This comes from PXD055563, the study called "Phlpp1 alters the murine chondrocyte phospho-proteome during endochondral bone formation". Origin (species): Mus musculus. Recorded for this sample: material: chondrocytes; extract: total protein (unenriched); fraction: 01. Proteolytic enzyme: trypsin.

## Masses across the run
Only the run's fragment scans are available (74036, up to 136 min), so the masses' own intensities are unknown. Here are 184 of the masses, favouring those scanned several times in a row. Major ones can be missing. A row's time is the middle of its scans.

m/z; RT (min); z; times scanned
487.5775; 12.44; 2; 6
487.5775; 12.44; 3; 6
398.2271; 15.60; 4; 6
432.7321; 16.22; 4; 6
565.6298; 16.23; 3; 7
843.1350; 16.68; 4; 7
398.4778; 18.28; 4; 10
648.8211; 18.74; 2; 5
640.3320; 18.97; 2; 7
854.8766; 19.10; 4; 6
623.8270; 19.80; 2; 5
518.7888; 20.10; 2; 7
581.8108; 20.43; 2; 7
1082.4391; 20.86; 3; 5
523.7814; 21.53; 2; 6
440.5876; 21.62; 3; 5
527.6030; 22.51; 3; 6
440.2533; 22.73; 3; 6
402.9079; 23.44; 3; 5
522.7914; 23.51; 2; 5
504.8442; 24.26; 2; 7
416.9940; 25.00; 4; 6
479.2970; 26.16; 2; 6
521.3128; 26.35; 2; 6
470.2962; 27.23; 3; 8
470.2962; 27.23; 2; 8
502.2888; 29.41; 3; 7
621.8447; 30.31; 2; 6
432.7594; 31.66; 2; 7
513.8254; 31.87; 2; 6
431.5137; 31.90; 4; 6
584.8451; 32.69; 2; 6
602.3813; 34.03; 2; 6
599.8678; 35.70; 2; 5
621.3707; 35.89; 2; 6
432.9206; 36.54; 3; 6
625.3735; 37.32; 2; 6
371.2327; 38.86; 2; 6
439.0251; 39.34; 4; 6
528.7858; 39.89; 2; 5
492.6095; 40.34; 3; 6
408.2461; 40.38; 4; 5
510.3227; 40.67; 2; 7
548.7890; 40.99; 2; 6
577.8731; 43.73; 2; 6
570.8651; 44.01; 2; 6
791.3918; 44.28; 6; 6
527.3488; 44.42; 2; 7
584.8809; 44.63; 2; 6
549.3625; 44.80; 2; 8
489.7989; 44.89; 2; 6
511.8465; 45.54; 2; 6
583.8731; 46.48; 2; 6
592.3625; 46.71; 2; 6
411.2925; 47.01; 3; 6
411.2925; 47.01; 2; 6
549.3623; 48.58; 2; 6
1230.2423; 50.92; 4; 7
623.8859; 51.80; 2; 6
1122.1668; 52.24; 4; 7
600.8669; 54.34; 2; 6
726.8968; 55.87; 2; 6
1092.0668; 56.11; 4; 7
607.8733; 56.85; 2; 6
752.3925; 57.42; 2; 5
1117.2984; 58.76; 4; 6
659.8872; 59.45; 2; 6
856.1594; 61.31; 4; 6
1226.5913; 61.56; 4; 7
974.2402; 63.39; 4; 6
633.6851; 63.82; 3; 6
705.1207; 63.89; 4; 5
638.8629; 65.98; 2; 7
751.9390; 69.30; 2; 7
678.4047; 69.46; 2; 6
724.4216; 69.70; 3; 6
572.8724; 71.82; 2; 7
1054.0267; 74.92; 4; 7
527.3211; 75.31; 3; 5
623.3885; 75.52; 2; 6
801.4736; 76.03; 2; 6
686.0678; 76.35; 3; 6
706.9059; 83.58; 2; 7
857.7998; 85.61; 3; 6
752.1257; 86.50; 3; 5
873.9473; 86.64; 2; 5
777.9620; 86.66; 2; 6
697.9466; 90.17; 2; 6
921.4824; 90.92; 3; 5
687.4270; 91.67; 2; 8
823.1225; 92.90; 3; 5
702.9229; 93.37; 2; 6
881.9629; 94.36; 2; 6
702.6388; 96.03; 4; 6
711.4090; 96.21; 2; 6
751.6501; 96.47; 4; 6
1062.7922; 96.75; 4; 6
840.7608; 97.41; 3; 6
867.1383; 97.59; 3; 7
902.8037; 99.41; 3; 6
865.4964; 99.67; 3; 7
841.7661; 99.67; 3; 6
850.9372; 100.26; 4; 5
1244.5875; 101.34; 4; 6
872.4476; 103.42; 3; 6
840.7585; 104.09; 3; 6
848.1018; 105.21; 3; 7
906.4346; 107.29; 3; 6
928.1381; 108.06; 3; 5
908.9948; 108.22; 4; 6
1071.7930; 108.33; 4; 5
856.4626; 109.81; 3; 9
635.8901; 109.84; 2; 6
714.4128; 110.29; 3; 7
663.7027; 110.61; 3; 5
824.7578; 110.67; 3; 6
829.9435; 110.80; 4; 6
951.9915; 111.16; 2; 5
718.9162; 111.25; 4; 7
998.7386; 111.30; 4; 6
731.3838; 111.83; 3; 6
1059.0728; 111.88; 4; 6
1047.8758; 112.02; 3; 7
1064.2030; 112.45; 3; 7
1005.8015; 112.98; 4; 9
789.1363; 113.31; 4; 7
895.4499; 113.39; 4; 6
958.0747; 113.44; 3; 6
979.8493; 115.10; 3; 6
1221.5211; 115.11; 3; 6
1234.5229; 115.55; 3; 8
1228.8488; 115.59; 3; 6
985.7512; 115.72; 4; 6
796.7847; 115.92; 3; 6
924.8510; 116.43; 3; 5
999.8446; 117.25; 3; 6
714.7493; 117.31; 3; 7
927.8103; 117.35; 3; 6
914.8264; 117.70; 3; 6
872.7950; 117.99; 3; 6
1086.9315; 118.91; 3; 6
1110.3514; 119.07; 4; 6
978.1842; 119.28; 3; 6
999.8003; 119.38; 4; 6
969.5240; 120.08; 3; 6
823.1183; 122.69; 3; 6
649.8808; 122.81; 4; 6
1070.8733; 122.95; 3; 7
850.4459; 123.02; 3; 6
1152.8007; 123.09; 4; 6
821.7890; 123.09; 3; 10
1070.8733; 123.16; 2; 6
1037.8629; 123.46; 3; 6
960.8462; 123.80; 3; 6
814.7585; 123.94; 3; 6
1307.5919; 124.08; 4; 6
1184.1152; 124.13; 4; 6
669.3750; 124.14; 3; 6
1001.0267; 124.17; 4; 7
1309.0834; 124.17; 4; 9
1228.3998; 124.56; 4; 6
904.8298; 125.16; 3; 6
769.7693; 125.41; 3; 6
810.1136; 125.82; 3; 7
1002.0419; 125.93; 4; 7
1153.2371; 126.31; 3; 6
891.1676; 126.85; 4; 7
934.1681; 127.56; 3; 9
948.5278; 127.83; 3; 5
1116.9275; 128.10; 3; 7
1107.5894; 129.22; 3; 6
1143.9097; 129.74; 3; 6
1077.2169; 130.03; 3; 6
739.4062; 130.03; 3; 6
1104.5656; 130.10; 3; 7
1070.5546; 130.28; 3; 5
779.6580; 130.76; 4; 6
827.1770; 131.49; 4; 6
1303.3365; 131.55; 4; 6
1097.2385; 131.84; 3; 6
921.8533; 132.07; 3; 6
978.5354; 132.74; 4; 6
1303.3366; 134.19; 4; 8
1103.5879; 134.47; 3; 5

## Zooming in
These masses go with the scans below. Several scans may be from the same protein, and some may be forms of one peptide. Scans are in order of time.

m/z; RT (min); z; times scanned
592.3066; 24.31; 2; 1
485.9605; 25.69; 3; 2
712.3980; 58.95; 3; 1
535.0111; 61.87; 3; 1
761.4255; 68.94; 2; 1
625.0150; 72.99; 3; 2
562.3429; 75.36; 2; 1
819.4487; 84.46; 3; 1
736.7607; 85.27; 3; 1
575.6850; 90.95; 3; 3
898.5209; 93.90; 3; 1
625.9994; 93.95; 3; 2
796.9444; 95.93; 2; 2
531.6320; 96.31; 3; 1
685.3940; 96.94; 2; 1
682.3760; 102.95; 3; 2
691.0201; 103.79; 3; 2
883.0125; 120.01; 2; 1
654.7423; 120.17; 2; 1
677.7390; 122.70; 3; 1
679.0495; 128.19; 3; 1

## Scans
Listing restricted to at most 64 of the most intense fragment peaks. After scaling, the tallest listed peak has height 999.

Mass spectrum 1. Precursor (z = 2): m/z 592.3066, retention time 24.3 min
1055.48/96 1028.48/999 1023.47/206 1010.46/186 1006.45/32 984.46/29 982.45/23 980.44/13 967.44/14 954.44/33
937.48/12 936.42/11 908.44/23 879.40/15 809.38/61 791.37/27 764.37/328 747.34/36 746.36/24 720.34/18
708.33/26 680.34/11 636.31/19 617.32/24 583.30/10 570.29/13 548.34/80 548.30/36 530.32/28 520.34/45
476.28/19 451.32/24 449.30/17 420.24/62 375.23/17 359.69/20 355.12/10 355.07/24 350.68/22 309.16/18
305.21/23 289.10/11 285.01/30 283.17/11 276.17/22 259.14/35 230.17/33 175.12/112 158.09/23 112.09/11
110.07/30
Sequence: [+304.2071]-DQC[+57.0215]TVTR, firm
From: Lysosomal cobalamin transport escort protein LMBD1 (Lmbrd1, Q8K0B2)
What each peak is: 112.09 -> imm(R-NH3), 158.09 -> y1-NH3, 175.12 -> y1, 259.14 -> y2-NH3, 276.17 -> y2, 305.21 -> intact tag, 375.23 -> y3, 420.24 -> b1, 476.28 -> y4, 548.30 -> b2, 583.30 -> prec-H2O^2, 636.31 -> y5, 680.34 -> a3, 708.33 -> b3, 746.36 -> y6-H2O, 747.34 -> y6-NH3, 764.37 -> y6, 791.37 -> b4-H2O, 809.38 -> b4, 908.44 -> b5

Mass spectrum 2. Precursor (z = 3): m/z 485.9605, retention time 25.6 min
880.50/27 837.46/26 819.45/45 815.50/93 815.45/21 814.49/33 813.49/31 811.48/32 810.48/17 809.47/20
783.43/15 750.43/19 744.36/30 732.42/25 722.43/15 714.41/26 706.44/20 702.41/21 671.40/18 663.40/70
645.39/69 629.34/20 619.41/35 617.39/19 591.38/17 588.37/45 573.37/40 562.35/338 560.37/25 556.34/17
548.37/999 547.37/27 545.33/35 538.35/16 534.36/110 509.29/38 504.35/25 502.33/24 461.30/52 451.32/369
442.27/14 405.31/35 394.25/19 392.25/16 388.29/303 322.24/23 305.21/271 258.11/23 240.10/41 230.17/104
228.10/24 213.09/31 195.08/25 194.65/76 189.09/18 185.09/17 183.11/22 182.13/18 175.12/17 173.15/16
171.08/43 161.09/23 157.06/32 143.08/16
Sequence: K[+304.2071]ETSSAPK[+304.2071], fair; alternatively [+304.2071]-KETSSAPK[+304.2071], speculative
The doubt is over which residue is modified.
From: Bifunctional glutamate/proline--tRNA ligase (Eprs1, Q8CGC7)
What each peak is, assuming the first: 161.09 -> internal TS-CO, 171.08 -> internal TS-H2O, 189.09 -> internal TS, 305.21 -> intact tag, 405.31 -> a1, 451.32 -> y1, 534.36 -> a2, 545.33 -> b2-NH3, 548.37 -> y2, 562.35 -> b2, 619.41 -> y3, 645.39 -> b3-H2O, 663.40 -> b3, 706.44 -> y4, 722.43 -> a4, 732.42 -> b4-H2O, 750.43 -> b4, 809.47 -> a5, 819.45 -> b5-H2O, 837.46 -> b5

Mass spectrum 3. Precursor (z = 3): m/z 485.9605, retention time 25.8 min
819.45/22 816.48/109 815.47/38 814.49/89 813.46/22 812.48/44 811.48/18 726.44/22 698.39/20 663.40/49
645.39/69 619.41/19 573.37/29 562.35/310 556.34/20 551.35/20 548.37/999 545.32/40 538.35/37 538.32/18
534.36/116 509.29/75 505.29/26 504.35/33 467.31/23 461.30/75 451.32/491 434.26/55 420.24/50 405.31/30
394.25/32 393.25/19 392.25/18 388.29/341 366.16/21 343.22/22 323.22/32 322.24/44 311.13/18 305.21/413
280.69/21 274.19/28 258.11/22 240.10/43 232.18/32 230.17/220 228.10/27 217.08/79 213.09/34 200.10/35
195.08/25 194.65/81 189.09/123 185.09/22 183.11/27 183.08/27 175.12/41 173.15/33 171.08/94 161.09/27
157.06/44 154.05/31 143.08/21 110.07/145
Sequence: K[+304.2071]ETSSAPK[+304.2071], tentative; alternatively [+304.2071]-KETSSAPK[+304.2071], speculative
The doubt is over which residue is modified.
From: Bifunctional glutamate/proline--tRNA ligase (Eprs1, Q8CGC7), if the peptide is right
What each peak is, assuming the first: 161.09 -> internal TS-CO, 171.08 -> internal TS-H2O, 189.09 -> internal TS, 305.21 -> intact tag, 405.31 -> a1, 451.32 -> y1, 534.36 -> a2, 545.32 -> b2-NH3, 548.37 -> y2, 562.35 -> b2, 619.41 -> y3, 645.39 -> b3-H2O, 663.40 -> b3, 819.45 -> b5-H2O

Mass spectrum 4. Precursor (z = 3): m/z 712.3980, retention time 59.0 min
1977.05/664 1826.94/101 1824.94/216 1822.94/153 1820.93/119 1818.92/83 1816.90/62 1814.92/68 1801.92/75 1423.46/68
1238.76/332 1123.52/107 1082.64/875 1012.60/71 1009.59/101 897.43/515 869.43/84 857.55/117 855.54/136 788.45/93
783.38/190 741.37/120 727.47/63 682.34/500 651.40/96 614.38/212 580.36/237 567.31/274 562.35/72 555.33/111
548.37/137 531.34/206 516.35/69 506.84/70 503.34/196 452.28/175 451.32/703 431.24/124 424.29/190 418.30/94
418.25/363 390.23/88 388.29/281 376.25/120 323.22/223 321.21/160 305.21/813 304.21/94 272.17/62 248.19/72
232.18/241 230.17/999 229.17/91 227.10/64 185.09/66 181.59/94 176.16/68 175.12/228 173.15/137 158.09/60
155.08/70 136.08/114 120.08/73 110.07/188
Sequence: [+304.2071]-FDDTNPEK[+304.2071]EK[+304.2071], firm
From: Bifunctional glutamate/proline--tRNA ligase (Eprs1, Q8CGC7)
What each peak is: 120.08 -> imm(F), 305.21 -> intact tag, 424.29 -> a1, 451.32 -> y1, 452.28 -> b1, 506.84 -> y3^2, 562.35 -> y2-H2O, 567.31 -> b2, 580.36 -> y2, 682.34 -> b3, 783.38 -> b4, 788.45 -> internal PEK[+304.2071]E, 869.43 -> a5, 897.43 -> b5, 1123.52 -> b7, 1238.76 -> y5

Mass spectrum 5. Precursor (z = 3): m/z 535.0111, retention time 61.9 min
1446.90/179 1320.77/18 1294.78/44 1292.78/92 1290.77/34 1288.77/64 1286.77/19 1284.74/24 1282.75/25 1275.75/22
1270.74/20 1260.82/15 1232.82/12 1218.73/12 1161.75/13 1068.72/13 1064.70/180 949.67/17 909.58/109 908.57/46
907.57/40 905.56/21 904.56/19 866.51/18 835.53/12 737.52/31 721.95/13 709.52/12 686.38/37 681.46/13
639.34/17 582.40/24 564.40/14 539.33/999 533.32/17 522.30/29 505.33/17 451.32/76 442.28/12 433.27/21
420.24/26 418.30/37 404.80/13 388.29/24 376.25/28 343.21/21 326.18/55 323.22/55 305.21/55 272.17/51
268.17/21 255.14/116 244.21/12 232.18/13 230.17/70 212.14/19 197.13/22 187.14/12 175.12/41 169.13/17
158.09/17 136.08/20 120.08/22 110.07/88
Sequence: [+304.2071]-K[+304.2071]VIDPVAPR, firm
From: Bifunctional glutamate/proline--tRNA ligase (Eprs1, Q8CGC7)
What each peak is: 158.09 -> y1-NH3, 169.13 -> internal PV-CO, 175.12 -> y1, 197.13 -> internal PV, 255.14 -> y2-NH3, 268.17 -> internal PVA, 272.17 -> y2, 305.21 -> intact tag, 326.18 -> y3-NH3, 343.21 -> y3, 442.28 -> y4, 522.30 -> y5-NH3, 539.33 -> y5, 709.52 -> a1, 737.52 -> b1, 866.51 -> y8, 949.67 -> b3, 1064.70 -> b4, 1161.75 -> b5, 1232.82 -> a6, 1260.82 -> b6

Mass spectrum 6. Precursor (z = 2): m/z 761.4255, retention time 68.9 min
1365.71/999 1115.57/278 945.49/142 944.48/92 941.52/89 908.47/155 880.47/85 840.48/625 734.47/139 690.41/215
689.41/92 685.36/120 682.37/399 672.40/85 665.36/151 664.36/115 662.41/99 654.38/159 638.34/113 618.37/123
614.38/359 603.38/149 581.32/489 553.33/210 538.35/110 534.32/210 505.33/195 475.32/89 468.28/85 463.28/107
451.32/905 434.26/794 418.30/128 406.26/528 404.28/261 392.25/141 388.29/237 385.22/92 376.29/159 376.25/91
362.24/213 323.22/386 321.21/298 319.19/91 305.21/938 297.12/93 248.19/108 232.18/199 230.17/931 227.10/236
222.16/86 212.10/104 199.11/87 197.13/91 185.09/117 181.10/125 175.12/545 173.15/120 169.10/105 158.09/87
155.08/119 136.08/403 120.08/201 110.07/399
Sequence: [+304.2071]-EFTPEYK[+304.2071], firm
From: Inositol hexakisphosphate kinase 1 (Ip6k1, Q6PD10)
What each peak is: 120.08 -> imm(F), 136.08 -> imm(Y), 305.21 -> intact tag, 406.26 -> a1, 434.26 -> b1, 451.32 -> y1, 553.33 -> a2, 581.32 -> b2, 614.38 -> y2, 654.38 -> a3, 664.36 -> b3-H2O, 682.37 -> b3, 840.48 -> y4, 880.47 -> a5, 908.47 -> b5, 941.52 -> y5

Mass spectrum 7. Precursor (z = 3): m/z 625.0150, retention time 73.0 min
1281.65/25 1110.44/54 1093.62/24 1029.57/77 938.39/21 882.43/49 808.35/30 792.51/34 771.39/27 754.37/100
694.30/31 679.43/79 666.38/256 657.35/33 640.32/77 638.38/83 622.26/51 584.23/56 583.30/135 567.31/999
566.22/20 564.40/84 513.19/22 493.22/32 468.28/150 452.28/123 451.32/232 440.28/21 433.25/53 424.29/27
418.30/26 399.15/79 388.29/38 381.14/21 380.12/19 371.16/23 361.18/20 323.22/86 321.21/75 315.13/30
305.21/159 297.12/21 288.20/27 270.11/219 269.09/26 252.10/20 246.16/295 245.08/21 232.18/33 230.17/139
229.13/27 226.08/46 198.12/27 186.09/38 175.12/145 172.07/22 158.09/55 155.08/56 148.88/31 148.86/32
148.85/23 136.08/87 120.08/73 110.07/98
Sequence: [+304.2071]-YDGNQQALDLK[+304.2071], firm
From: Nuclear RNA export factor 1 (Nxf1, Q99JX7)
What each peak is: 136.08 -> imm(Y), 305.21 -> intact tag, 440.28 -> a1, 451.32 -> y1, 468.28 -> b1, 564.40 -> y2, 583.30 -> b2, 640.32 -> b3, 679.43 -> y3, 754.37 -> b4, 792.51 -> y4, 882.43 -> b5

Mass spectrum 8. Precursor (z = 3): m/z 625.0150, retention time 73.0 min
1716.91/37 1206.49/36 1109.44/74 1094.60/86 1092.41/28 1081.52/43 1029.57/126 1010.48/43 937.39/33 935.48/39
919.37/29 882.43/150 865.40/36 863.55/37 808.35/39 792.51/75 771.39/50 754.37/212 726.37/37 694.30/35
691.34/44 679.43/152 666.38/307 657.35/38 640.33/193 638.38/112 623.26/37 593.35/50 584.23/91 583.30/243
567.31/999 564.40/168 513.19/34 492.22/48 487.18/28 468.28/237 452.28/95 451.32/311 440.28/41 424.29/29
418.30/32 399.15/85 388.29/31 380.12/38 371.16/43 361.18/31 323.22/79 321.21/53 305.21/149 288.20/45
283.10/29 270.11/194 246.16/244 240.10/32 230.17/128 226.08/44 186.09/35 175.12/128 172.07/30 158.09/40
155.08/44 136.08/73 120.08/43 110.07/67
The same precursor as scan 7 and at about the same time. The peaks in common include that scan's b2, b3, b4, b5, y1, y2, y3 and y4.
Sequence: [+304.2071]-YDGNQQALDLK[+304.2071], firm
From: Nuclear RNA export factor 1 (Nxf1, Q99JX7)
What each peak is: 136.08 -> imm(Y), 305.21 -> intact tag, 440.28 -> a1, 451.32 -> y1, 468.28 -> b1, 564.40 -> y2, 583.30 -> b2, 640.33 -> b3, 679.43 -> y3, 726.37 -> a4, 754.37 -> b4, 792.51 -> y4, 863.55 -> y5, 865.40 -> b5-NH3, 882.43 -> b5, 1010.48 -> b6, 1081.52 -> b7

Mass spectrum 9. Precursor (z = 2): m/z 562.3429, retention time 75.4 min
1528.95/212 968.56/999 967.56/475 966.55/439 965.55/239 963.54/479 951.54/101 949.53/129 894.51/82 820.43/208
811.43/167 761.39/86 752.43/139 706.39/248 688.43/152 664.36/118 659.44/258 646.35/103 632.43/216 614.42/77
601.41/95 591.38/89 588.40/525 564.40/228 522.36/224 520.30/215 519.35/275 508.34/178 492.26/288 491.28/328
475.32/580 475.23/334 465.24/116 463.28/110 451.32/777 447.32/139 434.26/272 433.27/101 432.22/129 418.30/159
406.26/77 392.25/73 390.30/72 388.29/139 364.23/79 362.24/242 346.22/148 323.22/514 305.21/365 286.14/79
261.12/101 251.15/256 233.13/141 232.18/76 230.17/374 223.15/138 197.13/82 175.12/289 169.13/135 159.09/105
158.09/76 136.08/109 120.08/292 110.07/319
Sequence: [+304.2071]-ITIPYGR, good
From: Nuclear RNA export factor 1 (Nxf1, Q99JX7)
What each peak is: 136.08 -> imm(Y), 158.09 -> y1-NH3, 175.12 -> y1, 305.21 -> intact tag, 390.30 -> a1, 418.30 -> b1, 475.23 -> y4-NH3, 492.26 -> y4, 519.35 -> b2, 614.42 -> b3-H2O, 632.43 -> b3, 706.39 -> y6

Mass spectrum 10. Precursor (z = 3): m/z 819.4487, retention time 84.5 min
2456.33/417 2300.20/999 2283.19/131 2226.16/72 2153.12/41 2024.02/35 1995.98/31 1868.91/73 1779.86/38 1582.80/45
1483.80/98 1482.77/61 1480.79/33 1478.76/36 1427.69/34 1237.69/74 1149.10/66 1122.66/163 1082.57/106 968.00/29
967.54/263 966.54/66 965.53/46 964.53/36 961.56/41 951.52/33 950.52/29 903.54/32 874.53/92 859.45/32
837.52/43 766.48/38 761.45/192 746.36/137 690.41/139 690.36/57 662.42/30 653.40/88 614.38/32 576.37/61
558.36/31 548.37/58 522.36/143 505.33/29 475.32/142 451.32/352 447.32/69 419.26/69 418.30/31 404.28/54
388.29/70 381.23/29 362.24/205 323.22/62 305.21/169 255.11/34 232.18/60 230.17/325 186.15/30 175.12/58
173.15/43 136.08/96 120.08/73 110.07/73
Sequence: [+304.2071]-GITNALSEEDREALMAK[+304.2071], firm
From: Bifunctional glutamate/proline--tRNA ligase (Eprs1, Q8CGC7)
What each peak is: 305.21 -> intact tag, 362.24 -> b1, 447.32 -> a2, 451.32 -> y1, 475.32 -> b2, 505.33 -> y2-NH3, 522.36 -> y2, 548.37 -> a3, 558.36 -> b3-H2O, 576.37 -> b3, 653.40 -> y3, 662.42 -> a4, 690.41 -> b4, 761.45 -> b5, 766.48 -> y4, 837.52 -> y5, 874.53 -> b6, 961.56 -> b7, 968.00 -> b15^2, 1122.66 -> y7, 1237.69 -> y8, 1582.80 -> y11, 2456.33 -> prec

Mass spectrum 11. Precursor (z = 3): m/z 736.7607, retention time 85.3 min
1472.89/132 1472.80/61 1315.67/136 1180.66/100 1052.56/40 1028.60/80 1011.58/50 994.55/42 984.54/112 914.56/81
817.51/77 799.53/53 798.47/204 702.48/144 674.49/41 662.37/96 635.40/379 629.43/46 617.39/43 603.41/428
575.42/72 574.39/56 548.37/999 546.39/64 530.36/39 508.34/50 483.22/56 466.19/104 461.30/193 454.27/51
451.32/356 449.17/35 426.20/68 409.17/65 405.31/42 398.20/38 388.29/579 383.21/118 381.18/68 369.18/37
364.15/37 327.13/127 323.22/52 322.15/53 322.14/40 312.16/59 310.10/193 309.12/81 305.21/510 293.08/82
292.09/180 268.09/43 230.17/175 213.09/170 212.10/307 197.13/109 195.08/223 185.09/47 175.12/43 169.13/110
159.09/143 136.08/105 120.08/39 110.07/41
Sequence: NPDVGLK[+304.2071]PVWYSPK[+304.2071], firm
From: Bifunctional glutamate/proline--tRNA ligase (Eprs1, Q8CGC7)
What each peak is: 136.08 -> imm(Y), 159.09 -> imm(W), 169.13 -> internal PV-CO, 185.09 -> internal SP, 195.08 -> b2-NH3, 197.13 -> internal PV, 212.10 -> b2, 213.09 -> internal PD, 305.21 -> intact tag, 309.12 -> b3-H2O, 310.10 -> b3-NH3, 312.16 -> internal PDV, 327.13 -> b3, 369.18 -> internal PDVG, 383.21 -> internal PVW, 398.20 -> a4, 409.17 -> b4-NH3, 426.20 -> b4, 451.32 -> y1, 466.19 -> b5-NH3, 483.22 -> b5, 530.36 -> y2-H2O, 546.39 -> internal LK[+304.2071], 548.37 -> y2, 603.41 -> internal GLK[+304.2071], 617.39 -> y3-H2O, 629.43 -> internal K[+304.2071]PV, 635.40 -> y3, 702.48 -> internal VGLK[+304.2071], 798.47 -> y4, 914.56 -> internal PDVGLK[+304.2071], 984.54 -> y5, 1011.58 -> b7-NH3, 1028.60 -> b7, 1180.66 -> y7

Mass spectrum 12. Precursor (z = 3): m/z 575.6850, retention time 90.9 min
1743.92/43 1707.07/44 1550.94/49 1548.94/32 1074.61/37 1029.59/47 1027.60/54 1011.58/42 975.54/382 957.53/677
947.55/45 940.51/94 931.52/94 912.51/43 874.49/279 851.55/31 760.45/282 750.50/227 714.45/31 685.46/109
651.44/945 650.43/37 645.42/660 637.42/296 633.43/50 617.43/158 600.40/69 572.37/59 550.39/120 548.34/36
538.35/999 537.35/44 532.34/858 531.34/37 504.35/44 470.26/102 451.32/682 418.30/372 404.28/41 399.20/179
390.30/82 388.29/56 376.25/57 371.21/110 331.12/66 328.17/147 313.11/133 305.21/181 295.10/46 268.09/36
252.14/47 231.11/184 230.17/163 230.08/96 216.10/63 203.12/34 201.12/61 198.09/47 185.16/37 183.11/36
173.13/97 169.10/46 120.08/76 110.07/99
Sequence: [+304.2071]-LNLN[+0.9840]NTVLSK[+304.2071], firm
From: Bifunctional glutamate/proline--tRNA ligase (Eprs1, Q8CGC7)
What each peak is: 173.13 -> internal TV-CO, 183.11 -> internal TV-H2O, 198.09 -> internal NT-H2O, 201.12 -> internal TV, 216.10 -> internal NT, 230.08 -> internal N[+0.9840]N, 305.21 -> intact tag, 313.11 -> internal N[+0.9840]NT-H2O, 331.12 -> internal N[+0.9840]NT, 390.30 -> a1, 418.30 -> b1, 451.32 -> y1, 504.35 -> a2, 532.34 -> b2, 538.35 -> y2, 617.43 -> a3, 633.43 -> y3-H2O, 645.42 -> b3, 651.44 -> y3, 750.50 -> y4, 760.45 -> b4, 851.55 -> y5, 874.49 -> b5, 947.55 -> a6, 957.53 -> b6-H2O, 975.54 -> b6, 1074.61 -> b7

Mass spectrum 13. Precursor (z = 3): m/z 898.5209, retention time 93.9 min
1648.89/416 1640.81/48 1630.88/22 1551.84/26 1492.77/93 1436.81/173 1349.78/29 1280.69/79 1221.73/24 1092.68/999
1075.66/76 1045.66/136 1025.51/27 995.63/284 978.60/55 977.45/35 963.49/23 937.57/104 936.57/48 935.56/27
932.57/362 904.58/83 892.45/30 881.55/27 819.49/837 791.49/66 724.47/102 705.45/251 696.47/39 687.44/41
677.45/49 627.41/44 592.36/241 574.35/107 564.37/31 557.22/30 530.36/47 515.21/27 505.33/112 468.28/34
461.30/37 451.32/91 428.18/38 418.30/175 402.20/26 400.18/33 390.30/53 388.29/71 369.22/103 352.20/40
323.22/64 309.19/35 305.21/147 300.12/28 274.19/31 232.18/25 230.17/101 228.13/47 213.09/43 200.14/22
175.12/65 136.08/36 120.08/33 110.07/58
Sequence: [+304.2071]-LSSLNIIPDSGAEPPPK[+304.2071]PPR, firm
From: [F-actin]-monooxygenase MICAL1 (Mical1, Q8VDP3)
What each peak is: 175.12 -> y1, 200.14 -> internal LN-CO, 213.09 -> internal PD, 228.13 -> internal LN, 300.12 -> internal PDS, 305.21 -> intact tag, 352.20 -> y3-NH3, 369.22 -> y3, 390.30 -> a1, 402.20 -> internal SSLN, 418.30 -> b1, 428.18 -> internal PDSGA, 505.33 -> b2, 530.36 -> internal PK[+304.2071], 557.22 -> internal PDSGAE, 564.37 -> a3, 574.35 -> b3-H2O, 592.36 -> b3, 627.41 -> internal PPK[+304.2071], 677.45 -> a4, 687.44 -> b4-H2O, 705.45 -> b4, 724.47 -> internal PPPK[+304.2071], 791.49 -> a5, 819.49 -> b5, 881.55 -> y5-NH3, 904.58 -> a6, 932.57 -> b6, 978.60 -> y6-NH3, 995.63 -> y6, 1045.66 -> b7, 1075.66 -> y7-NH3, 1092.68 -> y7, 1221.73 -> y8, 1349.78 -> y10, 1436.81 -> y11, 1551.84 -> y12, 1630.88 -> y13-H2O, 1648.89 -> y13

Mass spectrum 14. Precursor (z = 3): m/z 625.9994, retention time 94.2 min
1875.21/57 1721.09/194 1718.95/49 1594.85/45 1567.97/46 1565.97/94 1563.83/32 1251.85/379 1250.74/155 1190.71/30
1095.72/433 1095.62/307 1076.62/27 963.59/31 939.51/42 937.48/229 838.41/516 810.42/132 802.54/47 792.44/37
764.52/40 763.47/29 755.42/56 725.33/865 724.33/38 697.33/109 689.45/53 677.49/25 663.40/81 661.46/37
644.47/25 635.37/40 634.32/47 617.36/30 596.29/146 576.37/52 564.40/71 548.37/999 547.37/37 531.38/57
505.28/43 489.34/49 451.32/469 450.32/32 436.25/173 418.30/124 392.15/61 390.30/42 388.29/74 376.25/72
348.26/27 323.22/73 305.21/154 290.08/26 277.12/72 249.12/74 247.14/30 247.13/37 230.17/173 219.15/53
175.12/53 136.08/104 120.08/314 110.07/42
Sequence: [+304.2071]-MC[+57.0215]EIVFEDPK[+304.2071], firm
From: Bifunctional glutamate/proline--tRNA ligase (Eprs1, Q8CGC7)
What each peak is: 120.08 -> imm(F), 219.15 -> internal VF-CO, 247.14 -> internal VF, 249.12 -> internal FE-CO, 277.12 -> internal FE, 290.08 -> internal C[+57.0215]E, 305.21 -> intact tag, 392.15 -> internal FED, 436.25 -> b1, 451.32 -> y1, 548.37 -> y2, 596.29 -> b2, 663.40 -> y3, 697.33 -> a3, 725.33 -> b3, 792.44 -> y4, 810.42 -> a4, 838.41 -> b4, 937.48 -> b5, 939.51 -> y5

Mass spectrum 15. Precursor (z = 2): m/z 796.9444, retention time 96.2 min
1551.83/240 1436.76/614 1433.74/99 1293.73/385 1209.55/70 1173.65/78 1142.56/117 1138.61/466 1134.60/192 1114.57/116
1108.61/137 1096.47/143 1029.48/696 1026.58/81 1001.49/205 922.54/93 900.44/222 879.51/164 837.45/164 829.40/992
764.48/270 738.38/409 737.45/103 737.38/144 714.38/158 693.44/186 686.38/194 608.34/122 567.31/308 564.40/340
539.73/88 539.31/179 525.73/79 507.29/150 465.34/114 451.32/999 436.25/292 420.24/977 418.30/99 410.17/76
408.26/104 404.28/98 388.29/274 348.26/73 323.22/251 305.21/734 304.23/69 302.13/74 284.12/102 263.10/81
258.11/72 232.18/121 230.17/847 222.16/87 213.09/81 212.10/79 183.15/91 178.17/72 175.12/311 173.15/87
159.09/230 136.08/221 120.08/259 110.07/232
Sequence: [+304.2071]-DFFDAEIK[+304.2071], firm
From: Bifunctional glutamate/proline--tRNA ligase (Eprs1, Q8CGC7)
What each peak is: 120.08 -> imm(F), 263.10 -> internal FD, 305.21 -> intact tag, 410.17 -> internal FFD, 420.24 -> b1, 451.32 -> y1, 539.31 -> a2, 564.40 -> y2, 567.31 -> b2, 686.38 -> a3, 693.44 -> y3, 714.38 -> b3, 764.48 -> y4, 829.40 -> b4, 879.51 -> y5, 900.44 -> b5, 1001.49 -> a6, 1026.58 -> y6, 1029.48 -> b6, 1114.57 -> a7, 1142.56 -> b7, 1173.65 -> y7

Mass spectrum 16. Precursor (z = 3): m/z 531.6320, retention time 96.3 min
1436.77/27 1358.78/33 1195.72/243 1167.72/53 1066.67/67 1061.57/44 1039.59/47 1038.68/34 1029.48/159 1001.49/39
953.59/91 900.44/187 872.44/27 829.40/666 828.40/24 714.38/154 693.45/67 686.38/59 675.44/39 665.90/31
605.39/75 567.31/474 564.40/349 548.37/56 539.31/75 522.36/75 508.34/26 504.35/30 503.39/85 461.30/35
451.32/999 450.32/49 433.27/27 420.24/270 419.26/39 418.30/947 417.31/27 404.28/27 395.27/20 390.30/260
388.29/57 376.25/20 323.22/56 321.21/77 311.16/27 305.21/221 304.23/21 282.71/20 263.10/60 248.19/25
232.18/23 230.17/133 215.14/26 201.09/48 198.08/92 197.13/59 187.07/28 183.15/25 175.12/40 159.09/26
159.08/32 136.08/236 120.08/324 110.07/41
The same neutral mass as scan 15, in a different charge state and at about the same time. The peaks in common include that scan's b2, b3, b4, b5, b6, y1, y2 and y3.
Sequence: [+304.2071]-DFFDAEIK[+304.2071], firm
From: Bifunctional glutamate/proline--tRNA ligase (Eprs1, Q8CGC7)
What each peak is: 120.08 -> imm(F), 159.08 -> internal DA-CO, 187.07 -> internal DA, 201.09 -> internal AE, 263.10 -> internal FD, 282.71 -> y2^2, 305.21 -> intact tag, 420.24 -> b1, 451.32 -> y1, 539.31 -> a2, 564.40 -> y2, 567.31 -> b2, 675.44 -> y3-H2O, 686.38 -> a3, 693.45 -> y3, 714.38 -> b3, 829.40 -> b4, 872.44 -> a5, 900.44 -> b5, 1001.49 -> a6, 1029.48 -> b6

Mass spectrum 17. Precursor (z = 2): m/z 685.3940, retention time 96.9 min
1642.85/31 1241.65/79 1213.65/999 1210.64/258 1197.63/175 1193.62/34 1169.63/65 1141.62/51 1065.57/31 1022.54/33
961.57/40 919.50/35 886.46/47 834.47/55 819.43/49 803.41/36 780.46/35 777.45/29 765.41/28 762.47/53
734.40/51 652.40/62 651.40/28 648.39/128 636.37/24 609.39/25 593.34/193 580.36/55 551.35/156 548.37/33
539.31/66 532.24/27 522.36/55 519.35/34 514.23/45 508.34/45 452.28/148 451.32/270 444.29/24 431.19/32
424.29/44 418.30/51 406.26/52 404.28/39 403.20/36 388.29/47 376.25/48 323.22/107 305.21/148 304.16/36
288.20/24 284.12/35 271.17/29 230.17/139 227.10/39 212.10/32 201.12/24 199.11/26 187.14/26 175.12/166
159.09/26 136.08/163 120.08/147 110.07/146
Sequence: [+304.2071]-FVPEGFTIR, firm
From: [F-actin]-monooxygenase MICAL1 (Mical1, Q8VDP3)
What each peak is: 120.08 -> imm(F), 175.12 -> y1, 271.17 -> y2-NH3, 288.20 -> y2, 305.21 -> intact tag, 424.29 -> a1, 452.28 -> b1, 551.35 -> b2, 593.34 -> y5, 777.45 -> b4, 819.43 -> y7, 834.47 -> b5

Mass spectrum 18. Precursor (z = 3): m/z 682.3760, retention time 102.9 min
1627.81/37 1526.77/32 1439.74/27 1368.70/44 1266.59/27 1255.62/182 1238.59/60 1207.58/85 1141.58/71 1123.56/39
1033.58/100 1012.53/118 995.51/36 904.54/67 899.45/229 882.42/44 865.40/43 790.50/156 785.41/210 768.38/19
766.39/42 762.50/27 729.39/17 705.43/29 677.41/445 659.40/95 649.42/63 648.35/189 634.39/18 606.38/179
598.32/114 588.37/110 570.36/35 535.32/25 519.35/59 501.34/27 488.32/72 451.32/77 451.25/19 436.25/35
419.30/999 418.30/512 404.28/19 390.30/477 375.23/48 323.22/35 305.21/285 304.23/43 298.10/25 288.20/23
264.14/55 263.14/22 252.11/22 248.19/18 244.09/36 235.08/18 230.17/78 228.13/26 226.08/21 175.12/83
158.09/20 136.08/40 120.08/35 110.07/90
Sequence: [+304.2071]-LTSAINELNHC[+57.0215]LSLR, firm
From: Bifunctional glutamate/proline--tRNA ligase (Eprs1, Q8CGC7)
What each peak is: 110.07 -> imm(H), 158.09 -> y1-NH3, 175.12 -> y1, 226.08 -> internal NE-H2O, 228.13 -> internal IN, 244.09 -> internal NE, 252.11 -> internal NH, 288.20 -> y2, 298.10 -> internal HC[+57.0215], 305.21 -> intact tag, 375.23 -> y3, 390.30 -> a1, 418.30 -> b1, 488.32 -> y4, 501.34 -> b2-H2O, 519.35 -> b2, 588.37 -> b3-H2O, 606.38 -> b3, 648.35 -> y5, 649.42 -> a4, 659.40 -> b4-H2O, 677.41 -> b4, 762.50 -> a5, 768.38 -> y6-NH3, 785.41 -> y6, 790.50 -> b5, 882.42 -> y7-NH3, 899.45 -> y7, 904.54 -> b6, 995.51 -> y8-NH3, 1012.53 -> y8, 1033.58 -> b7, 1123.56 -> y9-H2O, 1141.58 -> y9, 1238.59 -> y10-NH3, 1255.62 -> y10, 1368.70 -> y11, 1439.74 -> y12, 1526.77 -> y13, 1627.81 -> y14

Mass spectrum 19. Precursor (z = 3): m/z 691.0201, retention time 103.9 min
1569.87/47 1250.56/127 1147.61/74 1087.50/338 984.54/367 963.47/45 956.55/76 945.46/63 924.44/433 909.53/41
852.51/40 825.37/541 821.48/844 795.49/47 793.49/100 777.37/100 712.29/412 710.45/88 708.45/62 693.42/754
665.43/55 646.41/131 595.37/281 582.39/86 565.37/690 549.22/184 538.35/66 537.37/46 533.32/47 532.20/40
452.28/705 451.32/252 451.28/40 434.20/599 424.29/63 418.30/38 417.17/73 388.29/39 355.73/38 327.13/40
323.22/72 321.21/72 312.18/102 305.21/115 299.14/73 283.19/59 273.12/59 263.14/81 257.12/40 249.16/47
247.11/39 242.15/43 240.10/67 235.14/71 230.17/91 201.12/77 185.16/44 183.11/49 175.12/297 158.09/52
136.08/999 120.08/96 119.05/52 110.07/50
Sequence: [+304.2071]-FLQQYYVIYDSGDR, firm
From: Nuclear RNA export factor 1 (Nxf1, Q99JX7)
What each peak is: 120.08 -> imm(F), 136.08 -> imm(Y), 158.09 -> y1-NH3, 175.12 -> y1, 235.14 -> internal YV-CO, 242.15 -> internal LQ, 257.12 -> internal QQ, 263.14 -> internal YV, 273.12 -> y2-NH3, 299.14 -> internal YY-CO, 305.21 -> intact tag, 327.13 -> internal YY, 417.17 -> y4-NH3, 424.29 -> a1, 434.20 -> y4, 452.28 -> b1, 532.20 -> y5-NH3, 537.37 -> a2, 549.22 -> y5, 565.37 -> b2, 665.43 -> a3, 693.42 -> b3, 712.29 -> y6, 793.49 -> a4, 821.48 -> b4, 825.37 -> y7, 924.44 -> y8, 956.55 -> a5, 984.54 -> b5, 1087.50 -> y9, 1147.61 -> b6, 1250.56 -> y10

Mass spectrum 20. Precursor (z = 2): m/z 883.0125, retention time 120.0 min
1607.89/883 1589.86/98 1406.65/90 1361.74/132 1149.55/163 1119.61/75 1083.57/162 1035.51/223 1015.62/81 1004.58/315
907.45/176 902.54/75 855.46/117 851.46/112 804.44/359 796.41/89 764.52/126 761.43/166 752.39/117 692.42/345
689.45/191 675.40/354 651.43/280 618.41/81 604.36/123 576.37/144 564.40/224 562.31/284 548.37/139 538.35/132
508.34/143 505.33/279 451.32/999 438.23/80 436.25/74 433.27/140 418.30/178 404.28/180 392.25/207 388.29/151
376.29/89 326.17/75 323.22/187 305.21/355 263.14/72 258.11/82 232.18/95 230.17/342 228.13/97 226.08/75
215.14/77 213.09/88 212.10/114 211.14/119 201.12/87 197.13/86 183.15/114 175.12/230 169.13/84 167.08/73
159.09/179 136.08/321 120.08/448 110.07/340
Sequence: [+304.2071]-VLEDIQLNLFTR, good
From: Bifunctional glutamate/proline--tRNA ligase (Eprs1, Q8CGC7)
What each peak is: 120.08 -> imm(F), 175.12 -> y1, 305.21 -> intact tag, 376.29 -> a1, 404.28 -> b1, 618.41 -> a3, 761.43 -> b4, 1004.58 -> y8, 1119.61 -> y9, 1361.74 -> y11

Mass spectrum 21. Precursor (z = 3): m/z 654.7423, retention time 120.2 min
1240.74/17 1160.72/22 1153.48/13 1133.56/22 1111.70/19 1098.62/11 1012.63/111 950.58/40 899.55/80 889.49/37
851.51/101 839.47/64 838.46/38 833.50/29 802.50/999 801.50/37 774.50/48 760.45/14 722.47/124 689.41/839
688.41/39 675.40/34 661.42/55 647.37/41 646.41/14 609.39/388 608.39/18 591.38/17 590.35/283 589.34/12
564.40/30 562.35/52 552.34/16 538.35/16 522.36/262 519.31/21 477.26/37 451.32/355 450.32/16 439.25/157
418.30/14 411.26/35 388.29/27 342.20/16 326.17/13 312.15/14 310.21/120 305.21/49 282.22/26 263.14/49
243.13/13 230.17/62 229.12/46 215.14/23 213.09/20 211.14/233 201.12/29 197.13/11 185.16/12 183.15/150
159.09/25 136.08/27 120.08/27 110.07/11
Sequence: [+304.2071]-DGLVIPLVELSAK[+304.2071], firm
From: Zinc finger SWIM domain-containing protein 8 (Zswim8, Q3UHH1)
What each peak is: 183.15 -> internal IP-CO, 201.12 -> internal LS, 211.14 -> internal IP, 215.14 -> internal EL-CO, 229.12 -> internal VE, 243.13 -> internal EL, 305.21 -> intact tag, 310.21 -> internal VIP, 342.20 -> internal LVE, 439.25 -> internal PLVE, 451.32 -> y1, 477.26 -> b2, 522.36 -> y2, 552.34 -> internal PLVEL, 562.35 -> a3, 590.35 -> b3, 591.38 -> y3-H2O, 609.39 -> y3, 661.42 -> a4, 689.41 -> b4, 722.47 -> y4, 774.50 -> a5, 802.50 -> b5, 833.50 -> y5-H2O, 851.51 -> y5, 899.55 -> b6, 950.58 -> y6, 1012.63 -> b7, 1111.70 -> b8, 1160.72 -> y8, 1240.74 -> b9

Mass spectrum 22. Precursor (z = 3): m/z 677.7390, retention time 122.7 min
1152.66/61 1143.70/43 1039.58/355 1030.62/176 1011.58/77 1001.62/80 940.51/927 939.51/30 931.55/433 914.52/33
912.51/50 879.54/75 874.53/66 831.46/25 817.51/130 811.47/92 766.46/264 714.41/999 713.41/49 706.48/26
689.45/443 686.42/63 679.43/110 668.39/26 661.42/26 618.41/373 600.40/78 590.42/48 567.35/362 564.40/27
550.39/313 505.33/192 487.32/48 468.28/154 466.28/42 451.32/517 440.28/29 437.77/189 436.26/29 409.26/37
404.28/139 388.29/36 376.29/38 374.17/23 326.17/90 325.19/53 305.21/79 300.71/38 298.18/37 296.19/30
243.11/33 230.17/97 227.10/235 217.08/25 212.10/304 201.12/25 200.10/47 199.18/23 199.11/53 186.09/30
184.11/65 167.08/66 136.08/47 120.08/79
Sequence: [+304.2071]-YVFPEVLLSEVK[+304.2071], firm
From: Pantetheinase (Vnn1, Q9Z0K8)
What each peak is: 120.08 -> imm(F), 136.08 -> imm(Y), 199.11 -> internal PE-CO, 201.12 -> internal LS, 217.08 -> internal SE, 227.10 -> internal PE, 305.21 -> intact tag, 326.17 -> internal PEV, 374.17 -> internal FPE, 451.32 -> y1, 468.28 -> b1, 550.39 -> y2, 567.35 -> b2, 661.42 -> y3-H2O, 679.43 -> y3, 686.42 -> a3, 714.41 -> b3, 766.46 -> y4, 811.47 -> b4, 879.54 -> y5, 912.51 -> a5, 940.51 -> b5, 1011.58 -> a6, 1039.58 -> b6, 1152.66 -> b7

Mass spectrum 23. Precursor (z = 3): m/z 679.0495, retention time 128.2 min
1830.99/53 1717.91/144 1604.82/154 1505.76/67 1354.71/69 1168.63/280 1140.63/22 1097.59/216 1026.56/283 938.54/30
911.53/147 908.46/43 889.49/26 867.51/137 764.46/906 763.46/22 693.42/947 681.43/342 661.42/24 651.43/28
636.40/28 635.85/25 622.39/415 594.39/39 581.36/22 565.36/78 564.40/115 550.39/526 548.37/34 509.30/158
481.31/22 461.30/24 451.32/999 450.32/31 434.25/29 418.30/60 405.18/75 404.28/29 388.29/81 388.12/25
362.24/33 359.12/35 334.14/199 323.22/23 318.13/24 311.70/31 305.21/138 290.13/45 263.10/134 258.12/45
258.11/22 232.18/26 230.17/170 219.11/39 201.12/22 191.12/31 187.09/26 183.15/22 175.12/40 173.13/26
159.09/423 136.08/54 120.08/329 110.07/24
Sequence: [+304.2071]-GFLAAFDAAWMVK[+304.2071], firm
From: [F-actin]-monooxygenase MICAL1 (Mical1, Q8VDP3)
What each peak is: 120.08 -> imm(F), 159.09 -> imm(W), 191.12 -> internal AF-CO, 219.11 -> internal AF, 258.11 -> internal DAA, 258.12 -> internal AW, 263.10 -> internal FD, 290.13 -> internal WM-CO, 305.21 -> intact tag, 318.13 -> internal WM, 334.14 -> internal AFD, 362.24 -> b1, 405.18 -> internal AAFD, 434.25 -> y4^2, 451.32 -> y1, 481.31 -> a2, 509.30 -> b2, 550.39 -> y2, 594.39 -> a3, 622.39 -> b3, 681.43 -> y3, 693.42 -> b4, 764.46 -> b5, 867.51 -> y4, 911.53 -> b6, 938.54 -> y5, 1026.56 -> b7, 1097.59 -> b8, 1140.63 -> a9, 1168.63 -> b9, 1354.71 -> b10

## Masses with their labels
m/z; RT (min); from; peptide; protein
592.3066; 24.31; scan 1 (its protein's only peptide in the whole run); [+304.2071]-DQC[+57.0215]TVTR; Lmbrd1 (rests on one peptide)
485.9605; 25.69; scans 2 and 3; K[+304.2071]ETSSAPK[+304.2071] (site uncertain); Eprs1
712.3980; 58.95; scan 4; [+304.2071]-FDDTNPEK[+304.2071]EK[+304.2071]; Eprs1
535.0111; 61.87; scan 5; [+304.2071]-K[+304.2071]VIDPVAPR; Eprs1
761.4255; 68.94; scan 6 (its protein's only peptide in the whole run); [+304.2071]-EFTPEYK[+304.2071]; Ip6k1 (rests on one peptide)
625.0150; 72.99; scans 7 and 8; [+304.2071]-YDGNQQALDLK[+304.2071]; Nxf1
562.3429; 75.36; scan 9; [+304.2071]-ITIPYGR; Nxf1
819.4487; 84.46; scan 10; [+304.2071]-GITNALSEEDREALMAK[+304.2071]; Eprs1
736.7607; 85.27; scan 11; NPDVGLK[+304.2071]PVWYSPK[+304.2071]; Eprs1
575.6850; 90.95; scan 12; [+304.2071]-LNLN[+0.9840]NTVLSK[+304.2071]; Eprs1
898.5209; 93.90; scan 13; [+304.2071]-LSSLNIIPDSGAEPPPK[+304.2071]PPR; Mical1
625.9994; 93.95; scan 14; [+304.2071]-MC[+57.0215]EIVFEDPK[+304.2071]; Eprs1
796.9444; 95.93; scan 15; [+304.2071]-DFFDAEIK[+304.2071]; Eprs1
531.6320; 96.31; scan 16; [+304.2071]-DFFDAEIK[+304.2071]; Eprs1
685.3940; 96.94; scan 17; [+304.2071]-FVPEGFTIR; Mical1
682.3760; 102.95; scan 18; [+304.2071]-LTSAINELNHC[+57.0215]LSLR; Eprs1
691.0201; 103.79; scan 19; [+304.2071]-FLQQYYVIYDSGDR; Nxf1
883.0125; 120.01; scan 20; [+304.2071]-VLEDIQLNLFTR; Eprs1
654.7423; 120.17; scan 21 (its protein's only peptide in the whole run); [+304.2071]-DGLVIPLVELSAK[+304.2071]; Zswim8 (rests on one peptide)
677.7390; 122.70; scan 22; [+304.2071]-YVFPEVLLSEVK[+304.2071]; Vnn1
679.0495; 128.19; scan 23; [+304.2071]-GFLAAFDAAWMVK[+304.2071]; Mical1

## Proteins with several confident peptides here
- Scans 2, 4, 5, 10, 11, 12, 14, 15, 16, 18 and 20: 10 peptides of Bifunctional glutamate/proline--tRNA ligase (Eprs1, Q8CGC7). These scans cover residues 95-109, 236-245, 426-435, 498-506, 536-549, 726-733, 1062-1069, 1251-1260, 1310-1326 and 1404-1415 of its 1512 residues. Scan 3 may belong here too.
- Scans 7, 8, 9 and 19: 3 peptides of Nuclear RNA export factor 1 (Nxf1, Q99JX7). These scans cover residues 121-127, 219-229 and 389-402 of its 618 residues.
- Scans 13, 17 and 23: 3 peptides of [F-actin]-monooxygenase MICAL1 (Mical1, Q8VDP3). These scans cover residues 222-230, 409-421 and 800-819 of its 1048 residues.